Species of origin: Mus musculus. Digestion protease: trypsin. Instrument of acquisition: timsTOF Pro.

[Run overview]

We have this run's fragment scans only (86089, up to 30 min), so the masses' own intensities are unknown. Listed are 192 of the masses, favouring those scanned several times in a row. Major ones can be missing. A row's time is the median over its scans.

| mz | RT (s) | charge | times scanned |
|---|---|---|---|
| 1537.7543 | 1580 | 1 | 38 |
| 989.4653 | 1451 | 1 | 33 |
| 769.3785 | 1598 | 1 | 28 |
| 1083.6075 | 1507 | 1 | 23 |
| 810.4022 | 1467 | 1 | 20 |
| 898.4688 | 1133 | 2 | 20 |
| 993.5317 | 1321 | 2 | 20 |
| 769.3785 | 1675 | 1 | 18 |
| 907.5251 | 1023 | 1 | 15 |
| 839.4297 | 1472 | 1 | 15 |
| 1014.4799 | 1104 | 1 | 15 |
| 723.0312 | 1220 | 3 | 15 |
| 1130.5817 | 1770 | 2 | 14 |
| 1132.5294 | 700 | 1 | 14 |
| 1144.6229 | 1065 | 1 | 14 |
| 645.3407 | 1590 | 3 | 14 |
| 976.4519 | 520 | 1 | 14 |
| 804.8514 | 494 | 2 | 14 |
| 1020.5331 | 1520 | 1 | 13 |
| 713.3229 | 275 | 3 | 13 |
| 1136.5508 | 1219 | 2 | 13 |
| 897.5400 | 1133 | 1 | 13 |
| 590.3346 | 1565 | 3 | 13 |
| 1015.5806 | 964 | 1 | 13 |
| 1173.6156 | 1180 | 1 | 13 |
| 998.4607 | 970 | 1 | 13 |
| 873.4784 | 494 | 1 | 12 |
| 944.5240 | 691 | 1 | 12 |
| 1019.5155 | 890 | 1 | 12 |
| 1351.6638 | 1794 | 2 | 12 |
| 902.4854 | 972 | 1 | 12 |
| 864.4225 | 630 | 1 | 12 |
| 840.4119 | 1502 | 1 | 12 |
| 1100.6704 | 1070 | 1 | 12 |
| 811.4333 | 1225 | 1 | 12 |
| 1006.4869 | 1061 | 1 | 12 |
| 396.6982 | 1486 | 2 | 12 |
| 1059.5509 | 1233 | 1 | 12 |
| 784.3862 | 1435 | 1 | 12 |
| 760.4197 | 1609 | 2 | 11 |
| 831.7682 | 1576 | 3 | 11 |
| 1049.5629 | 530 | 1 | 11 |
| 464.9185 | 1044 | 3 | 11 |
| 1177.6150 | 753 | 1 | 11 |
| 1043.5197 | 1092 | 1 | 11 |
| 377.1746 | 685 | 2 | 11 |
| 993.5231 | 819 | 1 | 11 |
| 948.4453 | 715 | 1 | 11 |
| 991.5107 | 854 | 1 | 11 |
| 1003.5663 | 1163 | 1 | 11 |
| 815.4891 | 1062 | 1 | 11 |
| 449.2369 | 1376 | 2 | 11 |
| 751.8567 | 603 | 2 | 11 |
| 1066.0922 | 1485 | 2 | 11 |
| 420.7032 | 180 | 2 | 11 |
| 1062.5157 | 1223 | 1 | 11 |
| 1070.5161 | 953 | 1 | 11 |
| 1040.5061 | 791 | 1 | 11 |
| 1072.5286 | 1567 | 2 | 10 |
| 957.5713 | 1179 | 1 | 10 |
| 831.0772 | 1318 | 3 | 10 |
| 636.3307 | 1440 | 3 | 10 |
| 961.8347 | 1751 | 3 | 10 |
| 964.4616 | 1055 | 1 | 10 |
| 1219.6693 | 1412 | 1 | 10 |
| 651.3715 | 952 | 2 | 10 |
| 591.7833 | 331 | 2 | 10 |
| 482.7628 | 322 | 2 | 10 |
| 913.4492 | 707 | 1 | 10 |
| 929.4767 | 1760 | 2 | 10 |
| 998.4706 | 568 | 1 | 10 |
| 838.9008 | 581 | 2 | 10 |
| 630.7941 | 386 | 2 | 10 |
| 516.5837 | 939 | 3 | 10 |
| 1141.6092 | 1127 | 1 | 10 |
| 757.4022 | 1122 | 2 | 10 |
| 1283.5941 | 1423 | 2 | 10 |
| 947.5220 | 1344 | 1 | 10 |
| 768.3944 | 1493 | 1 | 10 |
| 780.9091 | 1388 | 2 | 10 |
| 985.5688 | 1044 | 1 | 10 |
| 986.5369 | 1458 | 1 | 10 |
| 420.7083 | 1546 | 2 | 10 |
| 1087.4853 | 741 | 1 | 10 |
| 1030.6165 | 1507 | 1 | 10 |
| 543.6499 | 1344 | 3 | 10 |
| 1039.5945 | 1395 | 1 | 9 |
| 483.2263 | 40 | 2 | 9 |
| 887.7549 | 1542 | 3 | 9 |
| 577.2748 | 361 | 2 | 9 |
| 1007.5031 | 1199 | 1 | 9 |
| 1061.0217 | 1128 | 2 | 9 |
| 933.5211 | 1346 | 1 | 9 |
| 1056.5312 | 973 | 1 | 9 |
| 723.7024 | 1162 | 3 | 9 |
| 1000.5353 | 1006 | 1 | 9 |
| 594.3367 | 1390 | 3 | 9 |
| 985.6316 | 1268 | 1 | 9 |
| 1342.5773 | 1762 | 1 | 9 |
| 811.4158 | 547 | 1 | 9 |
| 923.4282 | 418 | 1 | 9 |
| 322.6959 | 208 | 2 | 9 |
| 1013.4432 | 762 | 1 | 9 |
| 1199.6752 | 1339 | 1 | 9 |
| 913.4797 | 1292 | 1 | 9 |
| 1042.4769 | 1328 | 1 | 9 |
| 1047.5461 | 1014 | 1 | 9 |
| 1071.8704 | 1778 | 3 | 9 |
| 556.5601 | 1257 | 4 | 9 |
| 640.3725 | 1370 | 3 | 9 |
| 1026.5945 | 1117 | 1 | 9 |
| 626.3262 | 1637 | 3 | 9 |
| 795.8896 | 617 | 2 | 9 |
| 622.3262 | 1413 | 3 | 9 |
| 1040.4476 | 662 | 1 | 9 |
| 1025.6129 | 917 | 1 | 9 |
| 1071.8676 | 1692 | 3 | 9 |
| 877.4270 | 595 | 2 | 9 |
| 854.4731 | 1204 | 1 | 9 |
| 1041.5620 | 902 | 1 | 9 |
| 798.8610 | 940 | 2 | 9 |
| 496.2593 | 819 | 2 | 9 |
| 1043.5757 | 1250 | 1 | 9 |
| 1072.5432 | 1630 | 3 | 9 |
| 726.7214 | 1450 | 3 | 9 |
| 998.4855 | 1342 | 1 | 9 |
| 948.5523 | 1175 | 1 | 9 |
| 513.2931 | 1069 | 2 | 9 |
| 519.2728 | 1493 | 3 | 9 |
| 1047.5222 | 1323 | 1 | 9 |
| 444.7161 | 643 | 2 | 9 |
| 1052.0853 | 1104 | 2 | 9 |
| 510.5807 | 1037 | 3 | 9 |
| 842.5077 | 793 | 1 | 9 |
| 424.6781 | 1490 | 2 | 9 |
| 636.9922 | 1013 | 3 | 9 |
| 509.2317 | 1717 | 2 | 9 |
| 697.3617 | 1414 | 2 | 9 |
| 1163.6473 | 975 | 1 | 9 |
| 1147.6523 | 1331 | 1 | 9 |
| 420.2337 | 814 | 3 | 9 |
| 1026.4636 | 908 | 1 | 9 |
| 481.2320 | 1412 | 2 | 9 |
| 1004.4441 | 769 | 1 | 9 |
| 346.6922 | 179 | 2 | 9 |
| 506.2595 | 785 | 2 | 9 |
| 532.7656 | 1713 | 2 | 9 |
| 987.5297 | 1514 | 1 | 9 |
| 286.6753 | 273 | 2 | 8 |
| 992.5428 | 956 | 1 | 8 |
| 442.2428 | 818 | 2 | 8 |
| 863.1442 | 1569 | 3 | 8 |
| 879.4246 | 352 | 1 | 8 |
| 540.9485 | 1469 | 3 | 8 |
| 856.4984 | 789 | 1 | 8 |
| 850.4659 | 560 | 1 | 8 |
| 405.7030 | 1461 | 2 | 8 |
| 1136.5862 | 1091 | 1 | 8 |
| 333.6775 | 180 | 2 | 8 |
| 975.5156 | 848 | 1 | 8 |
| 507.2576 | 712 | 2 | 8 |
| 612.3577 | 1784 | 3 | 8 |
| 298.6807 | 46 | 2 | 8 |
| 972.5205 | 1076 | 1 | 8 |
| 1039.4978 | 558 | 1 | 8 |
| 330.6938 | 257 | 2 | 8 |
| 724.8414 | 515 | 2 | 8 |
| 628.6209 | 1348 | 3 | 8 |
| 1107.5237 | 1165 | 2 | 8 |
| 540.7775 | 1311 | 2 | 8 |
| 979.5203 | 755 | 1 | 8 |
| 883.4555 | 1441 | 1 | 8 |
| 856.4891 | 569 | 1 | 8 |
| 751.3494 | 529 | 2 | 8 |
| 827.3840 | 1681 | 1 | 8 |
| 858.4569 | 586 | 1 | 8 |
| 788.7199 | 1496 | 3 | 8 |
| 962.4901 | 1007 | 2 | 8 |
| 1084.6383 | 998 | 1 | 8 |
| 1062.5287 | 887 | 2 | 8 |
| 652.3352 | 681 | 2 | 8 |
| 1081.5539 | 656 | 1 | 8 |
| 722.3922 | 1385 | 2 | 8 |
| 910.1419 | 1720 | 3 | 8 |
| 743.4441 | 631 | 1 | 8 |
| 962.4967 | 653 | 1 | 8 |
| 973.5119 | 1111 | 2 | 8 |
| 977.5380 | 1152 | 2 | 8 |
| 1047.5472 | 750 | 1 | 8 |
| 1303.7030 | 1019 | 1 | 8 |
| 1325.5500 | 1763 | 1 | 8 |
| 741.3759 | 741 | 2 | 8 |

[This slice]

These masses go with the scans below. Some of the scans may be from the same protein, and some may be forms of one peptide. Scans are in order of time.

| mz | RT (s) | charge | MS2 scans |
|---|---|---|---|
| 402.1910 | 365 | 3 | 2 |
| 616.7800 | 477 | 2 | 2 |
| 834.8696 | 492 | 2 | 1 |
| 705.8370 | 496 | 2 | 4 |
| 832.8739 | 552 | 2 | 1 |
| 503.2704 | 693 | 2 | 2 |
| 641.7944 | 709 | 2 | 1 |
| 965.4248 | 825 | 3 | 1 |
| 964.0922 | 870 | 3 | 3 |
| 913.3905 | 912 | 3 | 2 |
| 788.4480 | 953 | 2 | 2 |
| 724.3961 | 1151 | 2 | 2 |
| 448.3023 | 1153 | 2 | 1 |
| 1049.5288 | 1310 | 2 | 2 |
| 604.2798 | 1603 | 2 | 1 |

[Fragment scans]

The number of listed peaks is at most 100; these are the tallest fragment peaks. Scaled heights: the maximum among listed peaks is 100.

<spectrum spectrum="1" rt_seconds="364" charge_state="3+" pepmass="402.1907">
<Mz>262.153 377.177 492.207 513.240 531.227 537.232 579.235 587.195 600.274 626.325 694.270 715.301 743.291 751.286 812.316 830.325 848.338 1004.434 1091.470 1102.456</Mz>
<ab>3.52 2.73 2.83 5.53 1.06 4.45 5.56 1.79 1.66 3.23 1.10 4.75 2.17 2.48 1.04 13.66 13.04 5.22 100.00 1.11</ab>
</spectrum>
Matched peaks:
  1091.470 y10
  830.325 y8-18
  848.338 y8
  579.235 y5
  1004.434 y9
  537.232 y10-18^2
  262.153 y2
  626.325 b6
  492.207 y4
  377.177 y3
  751.286 y7
  587.195 int(PGDSDD)
  694.270 y6
Interpretation: ISRPGDSDDSR, 0.99
From: Heterogeneous nuclear ribonucleoprotein L (Hnrnpl, Q8R081)

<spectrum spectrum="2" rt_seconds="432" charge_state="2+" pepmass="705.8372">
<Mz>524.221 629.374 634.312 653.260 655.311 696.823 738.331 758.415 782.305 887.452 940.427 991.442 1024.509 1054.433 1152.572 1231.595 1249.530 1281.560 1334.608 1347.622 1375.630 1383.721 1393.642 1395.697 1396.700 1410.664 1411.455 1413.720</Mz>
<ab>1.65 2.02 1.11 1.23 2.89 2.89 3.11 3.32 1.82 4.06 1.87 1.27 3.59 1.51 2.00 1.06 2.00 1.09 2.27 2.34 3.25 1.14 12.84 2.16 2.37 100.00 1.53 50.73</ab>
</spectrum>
Matched peaks:
  1410.664 precursor
  887.452 y7
  1024.509 y8
  758.415 y6
  696.823 precursor-18^2
  629.374 y5
  1152.572 y9
  782.305 b7
  524.221 b5
  653.260 b6
Interpretation: SGNQHEELQNVR, 0.90
From: Atlastin-1 (Atl1, Q8BH66)

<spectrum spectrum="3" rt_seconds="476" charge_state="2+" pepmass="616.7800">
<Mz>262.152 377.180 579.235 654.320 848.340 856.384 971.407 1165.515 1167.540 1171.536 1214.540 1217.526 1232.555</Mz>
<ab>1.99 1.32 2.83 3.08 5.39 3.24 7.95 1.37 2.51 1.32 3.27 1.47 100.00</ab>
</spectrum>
Matched peaks:
  1232.555 precursor
  971.407 b9
  848.340 y8
  856.384 b8
  654.320 b6
  579.235 y5
  262.152 y2
  377.180 y3
Interpretation: [+27.9949]-ISRPGDSDDSR, 0.30
From: Heterogeneous nuclear ribonucleoprotein L (Hnrnpl, Q8R081), if the peptide is right

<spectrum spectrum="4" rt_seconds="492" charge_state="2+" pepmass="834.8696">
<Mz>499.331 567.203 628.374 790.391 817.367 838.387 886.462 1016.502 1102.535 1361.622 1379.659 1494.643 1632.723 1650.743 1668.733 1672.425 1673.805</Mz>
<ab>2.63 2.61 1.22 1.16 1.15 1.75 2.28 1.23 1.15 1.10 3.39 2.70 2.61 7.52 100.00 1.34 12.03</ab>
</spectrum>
Matched peaks:
  1668.733 precursor
  1379.659 y11
  1494.643 y12
  499.331 y4
  567.203 b5
  886.462 y7
  628.374 y5
  1102.535 y9
  1361.622 y11-18
Interpretation: SSDW[+3.9949]SSEEEEPVRK, 0.40
From: Atlastin-1 (Atl1, Q8BH66), if the peptide is right

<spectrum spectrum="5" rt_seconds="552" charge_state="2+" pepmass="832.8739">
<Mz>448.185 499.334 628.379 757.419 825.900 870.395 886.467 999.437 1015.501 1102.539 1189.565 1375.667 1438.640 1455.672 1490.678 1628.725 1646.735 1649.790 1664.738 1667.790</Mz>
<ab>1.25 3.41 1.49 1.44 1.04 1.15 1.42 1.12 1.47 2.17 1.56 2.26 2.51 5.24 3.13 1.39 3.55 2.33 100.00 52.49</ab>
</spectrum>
Matched peaks:
  1664.738 precursor
  499.334 y4
  1490.678 y12
  1375.667 y11
  1102.539 y9
  1189.565 y10
  628.379 y5
  1015.501 y8
  757.419 y6
  886.467 y7
Interpretation: SSDWSSEEEEPVRK, 0.90
From: Atlastin-1 (Atl1, Q8BH66)

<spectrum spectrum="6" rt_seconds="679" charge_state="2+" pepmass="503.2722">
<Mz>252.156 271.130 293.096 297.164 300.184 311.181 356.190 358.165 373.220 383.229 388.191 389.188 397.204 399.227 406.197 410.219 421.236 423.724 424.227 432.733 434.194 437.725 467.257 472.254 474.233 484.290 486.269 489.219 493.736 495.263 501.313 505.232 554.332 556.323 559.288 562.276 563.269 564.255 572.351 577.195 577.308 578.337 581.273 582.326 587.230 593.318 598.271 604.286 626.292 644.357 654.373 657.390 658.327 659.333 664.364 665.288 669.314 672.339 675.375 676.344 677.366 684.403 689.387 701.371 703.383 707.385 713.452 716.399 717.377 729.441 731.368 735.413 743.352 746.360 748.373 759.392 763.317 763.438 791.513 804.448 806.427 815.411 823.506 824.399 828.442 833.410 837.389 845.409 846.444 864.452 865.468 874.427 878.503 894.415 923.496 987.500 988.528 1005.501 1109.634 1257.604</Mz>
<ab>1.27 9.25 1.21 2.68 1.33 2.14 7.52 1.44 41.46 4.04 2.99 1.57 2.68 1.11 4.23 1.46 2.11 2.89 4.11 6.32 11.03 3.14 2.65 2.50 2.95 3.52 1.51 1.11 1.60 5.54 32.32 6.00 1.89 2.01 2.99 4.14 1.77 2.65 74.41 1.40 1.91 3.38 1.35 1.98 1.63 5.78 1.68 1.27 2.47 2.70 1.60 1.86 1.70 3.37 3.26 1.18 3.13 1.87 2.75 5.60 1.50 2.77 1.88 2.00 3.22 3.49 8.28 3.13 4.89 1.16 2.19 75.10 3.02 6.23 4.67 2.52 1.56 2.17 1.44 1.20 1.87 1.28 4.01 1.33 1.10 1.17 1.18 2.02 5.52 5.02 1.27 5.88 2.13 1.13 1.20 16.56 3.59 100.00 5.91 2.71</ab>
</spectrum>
Matched peaks:
  735.413 y6
  572.351 y5
  373.220 y3
  501.313 y4
  434.194 b3
  271.130 b2
  356.190 y3-17
  432.733 y7^2
  505.232 b4
  846.444 y7-18
  864.452 y7
  406.197 a3
  424.227 y7-17^2
  484.290 y4-17
  423.724 y7-18^2
  554.332 y5-18
Interpretation: [+27.9949]-IEYAKPTR, 0.85
From: Heterogeneous nuclear ribonucleoprotein L (Hnrnpl, Q8R081)

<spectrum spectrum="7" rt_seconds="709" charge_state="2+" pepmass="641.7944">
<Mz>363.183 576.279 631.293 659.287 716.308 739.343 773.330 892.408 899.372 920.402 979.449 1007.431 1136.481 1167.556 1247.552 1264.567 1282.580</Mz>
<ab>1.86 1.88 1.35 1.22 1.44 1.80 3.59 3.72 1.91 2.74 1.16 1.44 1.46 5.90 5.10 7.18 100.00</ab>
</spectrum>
Matched peaks:
  1282.580 precursor
  1167.556 y10
  892.408 a8
  773.330 b7
  920.402 b8
  363.183 y3
  1136.481 b10
  716.308 b6
  1007.431 b9
  631.293 a5
  659.287 b5
Interpretation: DRNSWGGFSEK, 0.90
From: Atlastin-1 (Atl1, Q8BH66)

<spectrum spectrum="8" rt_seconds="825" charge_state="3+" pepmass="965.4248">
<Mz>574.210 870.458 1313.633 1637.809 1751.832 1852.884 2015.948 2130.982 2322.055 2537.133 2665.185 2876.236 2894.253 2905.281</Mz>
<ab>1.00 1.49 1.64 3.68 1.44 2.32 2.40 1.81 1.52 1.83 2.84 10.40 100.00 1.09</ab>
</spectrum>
Matched peaks:
  2894.253 precursor
  1637.809 y16
  2665.185 y24
  2015.948 y19
  1852.884 y18
  2537.133 y23
  2130.982 y20
  1313.633 y13
  1751.832 y17
  574.210 b5
Interpretation: NDQDTW[+3.9949]DYTNPNLSGQGDPGSNPNKR, 0.40
From: Heterogeneous nuclear ribonucleoprotein L (Hnrnpl, Q8R081), if the peptide is right

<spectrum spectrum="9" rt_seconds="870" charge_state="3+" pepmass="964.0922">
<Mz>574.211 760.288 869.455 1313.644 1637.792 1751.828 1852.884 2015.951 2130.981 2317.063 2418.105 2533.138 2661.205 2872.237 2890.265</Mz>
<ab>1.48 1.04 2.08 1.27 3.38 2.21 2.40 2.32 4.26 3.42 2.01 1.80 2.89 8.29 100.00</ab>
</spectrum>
Matched peaks:
  2890.265 precursor
  2130.981 y20
  2317.063 y21
  1637.792 y16
  2661.205 y24
  1852.884 y18
  2015.951 y19
  1751.828 y17
  869.455 y8
  2418.105 y22
  2533.138 y23
  574.211 b5
  760.288 b6
Interpretation: NDQDTWDYTNPNLSGQGDPGSNPNKR, 0.90
From: Heterogeneous nuclear ribonucleoprotein L (Hnrnpl, Q8R081)

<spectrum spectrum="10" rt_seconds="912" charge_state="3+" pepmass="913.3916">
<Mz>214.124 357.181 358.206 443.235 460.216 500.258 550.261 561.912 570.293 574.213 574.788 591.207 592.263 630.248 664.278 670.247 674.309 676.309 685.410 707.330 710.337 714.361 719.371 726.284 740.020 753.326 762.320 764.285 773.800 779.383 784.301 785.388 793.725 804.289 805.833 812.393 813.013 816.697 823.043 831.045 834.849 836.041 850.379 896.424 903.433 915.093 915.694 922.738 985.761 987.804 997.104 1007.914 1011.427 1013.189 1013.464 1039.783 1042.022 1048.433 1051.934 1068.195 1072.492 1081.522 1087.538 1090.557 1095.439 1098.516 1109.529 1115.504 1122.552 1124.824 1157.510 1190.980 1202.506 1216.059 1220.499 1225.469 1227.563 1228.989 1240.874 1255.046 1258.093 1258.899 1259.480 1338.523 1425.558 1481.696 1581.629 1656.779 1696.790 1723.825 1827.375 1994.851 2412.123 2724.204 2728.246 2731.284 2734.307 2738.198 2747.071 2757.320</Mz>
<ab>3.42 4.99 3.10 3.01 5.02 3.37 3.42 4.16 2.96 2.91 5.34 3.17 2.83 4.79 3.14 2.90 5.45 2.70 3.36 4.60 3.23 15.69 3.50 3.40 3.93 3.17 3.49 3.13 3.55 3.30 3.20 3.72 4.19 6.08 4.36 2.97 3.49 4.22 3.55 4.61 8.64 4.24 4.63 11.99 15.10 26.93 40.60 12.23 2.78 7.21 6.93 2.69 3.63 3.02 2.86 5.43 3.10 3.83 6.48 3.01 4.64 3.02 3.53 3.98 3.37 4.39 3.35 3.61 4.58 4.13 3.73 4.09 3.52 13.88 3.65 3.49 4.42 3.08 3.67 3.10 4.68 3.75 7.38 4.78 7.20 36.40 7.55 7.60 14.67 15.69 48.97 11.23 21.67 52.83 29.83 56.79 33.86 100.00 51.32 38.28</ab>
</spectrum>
Matched peaks: no assignments
Interpretation: not identified

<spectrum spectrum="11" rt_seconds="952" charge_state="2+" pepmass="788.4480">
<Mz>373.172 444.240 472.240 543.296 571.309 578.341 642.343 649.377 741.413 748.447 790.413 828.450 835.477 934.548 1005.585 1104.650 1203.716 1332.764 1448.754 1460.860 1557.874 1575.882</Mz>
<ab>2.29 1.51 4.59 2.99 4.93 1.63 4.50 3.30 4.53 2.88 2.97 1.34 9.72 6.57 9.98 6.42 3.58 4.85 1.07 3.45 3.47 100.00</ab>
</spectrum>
Matched peaks:
  1575.882 precursor
  1005.585 y10
  835.477 y8
  934.548 y9
  1104.650 y11
  571.309 b5
  1332.764 y13
  472.240 b4
  741.413 b7
  642.343 b6
  1203.716 y12
  1460.860 y14
  649.377 y6
  748.447 y7
  373.172 b3
  578.341 y5
  828.450 b8
Interpretation: DKEVVAVSVAGAFRK, 0.99
From: Atlastin-1 (Atl1, Q8BH66)

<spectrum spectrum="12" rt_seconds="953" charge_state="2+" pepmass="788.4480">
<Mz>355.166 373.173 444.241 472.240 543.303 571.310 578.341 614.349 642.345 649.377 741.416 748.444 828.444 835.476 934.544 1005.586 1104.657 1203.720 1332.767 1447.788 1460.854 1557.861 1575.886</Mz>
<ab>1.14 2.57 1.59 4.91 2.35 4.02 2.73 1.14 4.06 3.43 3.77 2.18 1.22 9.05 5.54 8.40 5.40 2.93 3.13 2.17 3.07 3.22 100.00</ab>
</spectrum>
Same precursor as scan 11 and at about the same time. Recurring here: that scan's y7, y8, y9, y10, y11, y12, y13 and y14.
Matched peaks:
  1575.886 precursor
  835.476 y8
  1005.586 y10
  934.544 y9
  1104.657 y11
  472.240 b4
  642.345 b6
  571.310 b5
  741.416 b7
  649.377 y6
  1332.767 y13
  1460.854 y14
  1203.720 y12
  578.341 y5
  373.173 b3
  748.444 y7
  828.444 b8
  355.166 b3-18
  614.349 a6
Interpretation: DKEVVAVSVAGAFRK, 0.99
From: Atlastin-1 (Atl1, Q8BH66)

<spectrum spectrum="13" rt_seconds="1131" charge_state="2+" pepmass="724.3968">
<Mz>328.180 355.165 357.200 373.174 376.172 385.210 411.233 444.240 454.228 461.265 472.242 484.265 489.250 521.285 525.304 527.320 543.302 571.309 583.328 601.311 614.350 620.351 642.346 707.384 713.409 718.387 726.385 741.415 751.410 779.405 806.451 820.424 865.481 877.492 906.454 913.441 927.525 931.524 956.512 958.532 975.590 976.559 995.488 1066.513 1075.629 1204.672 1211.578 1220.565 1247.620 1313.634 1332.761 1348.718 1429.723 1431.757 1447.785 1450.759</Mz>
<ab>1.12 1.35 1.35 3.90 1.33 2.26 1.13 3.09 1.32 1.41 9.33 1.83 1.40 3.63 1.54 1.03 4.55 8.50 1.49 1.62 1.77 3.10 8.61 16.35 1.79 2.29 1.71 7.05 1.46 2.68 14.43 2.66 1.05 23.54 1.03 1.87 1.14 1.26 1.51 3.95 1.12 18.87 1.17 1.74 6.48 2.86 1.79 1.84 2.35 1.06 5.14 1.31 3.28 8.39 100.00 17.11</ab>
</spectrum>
Relative to scan 11, this peptide measures about 128.10 Da lighter. Recurring here: that scan's b3, b4, b5, b6 and b7. Moved by the same mass: that scan's y6 to 521.285 (y5 here), y7 to 620.351 (y6 here), y8 to 707.384 (y7 here), y9 to 806.451 (y8 here), y10 to 877.492 (y9 here).
Matched peaks:
  1447.785 precursor
  877.492 y9
  976.559 y10
  707.384 y7
  806.451 y8
  472.242 b4
  642.346 b6
  571.309 b5
  741.415 b7
  1075.629 y11
  1332.761 y13
  373.174 b3
  521.285 y5
  620.351 y6
  1204.672 y12
  614.350 a6
  355.165 b3-18
  454.228 b4-18
  927.525 b9
Interpretation: DKEVVAVSVAGAFR, 0.99
From: Atlastin-1 (Atl1, Q8BH66)

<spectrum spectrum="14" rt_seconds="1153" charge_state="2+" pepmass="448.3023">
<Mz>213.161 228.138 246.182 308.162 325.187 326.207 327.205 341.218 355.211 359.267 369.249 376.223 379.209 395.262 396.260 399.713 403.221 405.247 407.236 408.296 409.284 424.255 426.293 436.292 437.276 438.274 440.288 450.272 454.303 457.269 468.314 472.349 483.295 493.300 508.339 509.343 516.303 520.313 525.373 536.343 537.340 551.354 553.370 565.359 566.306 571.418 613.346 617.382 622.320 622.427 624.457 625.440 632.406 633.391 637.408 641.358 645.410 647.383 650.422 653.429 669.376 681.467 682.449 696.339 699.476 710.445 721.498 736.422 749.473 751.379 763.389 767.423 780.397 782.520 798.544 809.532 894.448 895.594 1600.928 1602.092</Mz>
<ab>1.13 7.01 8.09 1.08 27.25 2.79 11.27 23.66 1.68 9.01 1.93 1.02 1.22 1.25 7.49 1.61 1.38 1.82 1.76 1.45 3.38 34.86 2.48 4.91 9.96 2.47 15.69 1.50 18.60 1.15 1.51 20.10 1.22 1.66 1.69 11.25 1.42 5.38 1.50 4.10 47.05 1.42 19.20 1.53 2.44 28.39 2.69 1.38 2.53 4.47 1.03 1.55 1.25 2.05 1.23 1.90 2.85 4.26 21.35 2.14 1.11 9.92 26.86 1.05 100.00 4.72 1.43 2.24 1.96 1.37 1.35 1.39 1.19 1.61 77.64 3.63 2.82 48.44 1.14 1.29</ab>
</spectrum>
Matched peaks:
  699.476 y6
  798.544 y7
  895.594 precursor
  537.340 b5
  424.255 b4
  571.418 y5
  325.187 b3
  682.449 y6-17
  341.218 int(QVL)
  650.422 b6
  472.349 y4
  454.303 int(QVLI)
  440.288 int(VQVL)
  327.205 int(VQV)
  509.343 a5
  359.267 y3
  246.182 y2
  396.260 a4
  520.313 b5-17
  622.427 a6
  633.391 b6-17
  213.161 int(VL)
  308.162 b3-17
Interpretation: PVQVLIVK, 0.99
From: Atlastin-1 (Atl1, Q8BH66)

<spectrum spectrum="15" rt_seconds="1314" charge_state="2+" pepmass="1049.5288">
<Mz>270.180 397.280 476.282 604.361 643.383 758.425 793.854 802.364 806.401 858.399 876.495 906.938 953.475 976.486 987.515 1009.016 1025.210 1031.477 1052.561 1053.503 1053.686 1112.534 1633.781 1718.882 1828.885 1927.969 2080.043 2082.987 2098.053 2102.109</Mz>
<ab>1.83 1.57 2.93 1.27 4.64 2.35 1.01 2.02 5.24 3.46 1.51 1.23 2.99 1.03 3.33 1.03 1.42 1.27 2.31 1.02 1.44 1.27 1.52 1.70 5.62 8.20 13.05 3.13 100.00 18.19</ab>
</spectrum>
Matched peaks:
  2098.053 precursor
  1927.969 y17
  1828.885 y16
  806.401 y7
  643.383 b6
  858.399 y15^2
  987.515 b9
  953.475 y8
  476.282 y4
  758.425 b7
  270.180 b3
  397.280 int(AVLL)
Interpretation: VAVLLM[+15.9949]DTQGTFDSQSTLR, 0.99
From: Atlastin-1 (Atl1, Q8BH66)

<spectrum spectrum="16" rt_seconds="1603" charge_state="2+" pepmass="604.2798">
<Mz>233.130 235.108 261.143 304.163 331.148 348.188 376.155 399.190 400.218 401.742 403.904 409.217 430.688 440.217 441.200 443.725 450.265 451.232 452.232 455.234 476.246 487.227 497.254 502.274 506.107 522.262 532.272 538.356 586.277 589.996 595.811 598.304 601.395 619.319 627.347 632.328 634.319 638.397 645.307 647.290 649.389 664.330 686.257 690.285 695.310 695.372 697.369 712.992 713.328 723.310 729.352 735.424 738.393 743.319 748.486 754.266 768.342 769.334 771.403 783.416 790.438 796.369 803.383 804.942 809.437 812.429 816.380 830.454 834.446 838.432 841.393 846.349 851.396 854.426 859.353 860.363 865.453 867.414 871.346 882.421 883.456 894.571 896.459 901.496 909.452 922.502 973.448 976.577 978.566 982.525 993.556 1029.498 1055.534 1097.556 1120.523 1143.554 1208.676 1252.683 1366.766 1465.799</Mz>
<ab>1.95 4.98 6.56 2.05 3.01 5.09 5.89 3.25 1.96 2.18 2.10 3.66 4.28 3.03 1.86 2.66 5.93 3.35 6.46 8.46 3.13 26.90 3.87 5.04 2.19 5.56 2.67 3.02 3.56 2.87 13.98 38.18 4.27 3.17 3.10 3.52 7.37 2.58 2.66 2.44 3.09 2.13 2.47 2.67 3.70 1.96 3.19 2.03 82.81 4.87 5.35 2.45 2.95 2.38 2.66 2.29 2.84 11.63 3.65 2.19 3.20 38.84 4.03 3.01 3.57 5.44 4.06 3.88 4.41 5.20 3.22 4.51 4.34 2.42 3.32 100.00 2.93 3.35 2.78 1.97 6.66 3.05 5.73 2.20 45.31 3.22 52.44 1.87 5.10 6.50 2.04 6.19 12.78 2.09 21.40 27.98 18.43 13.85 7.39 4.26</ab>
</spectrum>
Matched peaks:
  860.363 y6
  713.328 y5
  973.448 y7
  909.452 y7-64
  796.369 y6-64
  598.304 y4
  487.227 y7^2
  1120.523 y8
  376.155 int(LM[+15.9949]D)
  348.188 b3
  235.108 b2
  430.688 y6^2
  695.310 y5-18
  451.232 y3
Interpretation: SFLM[+15.9949]DFM[+31.9898]LR, 0.90
From: Atlastin-1 (Atl1, Q8BH66)

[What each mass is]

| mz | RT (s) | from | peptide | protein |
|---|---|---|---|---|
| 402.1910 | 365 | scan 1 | ISRPGDSDDSR | Hnrnpl |
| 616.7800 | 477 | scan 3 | [+27.9949]-ISRPGDSDDSR (only a guess) | Hnrnpl, if the peptide is right |
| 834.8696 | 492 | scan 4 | SSDW[+3.9949]SSEEEEPVRK (only a guess) | Atl1, if the peptide is right |
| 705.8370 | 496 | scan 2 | SGNQHEELQNVR | Atl1 |
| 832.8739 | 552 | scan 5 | SSDWSSEEEEPVRK | Atl1 |
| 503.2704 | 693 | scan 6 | [+27.9949]-IEYAKPTR | Hnrnpl |
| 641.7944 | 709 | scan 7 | DRNSWGGFSEK | Atl1 |
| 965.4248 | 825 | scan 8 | NDQDTW[+3.9949]DYTNPNLSGQGDPGSNPNKR (only a guess) | Hnrnpl, if the peptide is right |
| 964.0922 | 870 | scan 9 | NDQDTWDYTNPNLSGQGDPGSNPNKR | Hnrnpl |
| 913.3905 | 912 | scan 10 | unlabelled | - |
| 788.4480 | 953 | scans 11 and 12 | DKEVVAVSVAGAFRK | Atl1 |
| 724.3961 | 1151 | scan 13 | DKEVVAVSVAGAFR | Atl1 |
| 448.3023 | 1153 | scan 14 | PVQVLIVK | Atl1 |
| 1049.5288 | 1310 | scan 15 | VAVLLM[+15.9949]DTQGTFDSQSTLR | Atl1 |
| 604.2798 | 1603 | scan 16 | SFLM[+15.9949]DFM[+31.9898]LR | Atl1 |

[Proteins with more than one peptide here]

- Scans 1, 6 and 9: 3 peptides of Heterogeneous nuclear ribonucleoprotein L (Hnrnpl, Q8R081). These scans cover residues 176-186, 262-269 and 275-300 of its 586 residues. Scans 3 and 8 may belong here too.
- Scans 2, 5, 7, 11, 12, 13, 14, 15 and 16: 8 peptides of Atlastin-1 (Atl1, Q8BH66). These scans cover residues 7-31, 34-41, 64-78, 81-89, 140-158 and 243-254 of its 558 residues. Scan 4 may belong here too.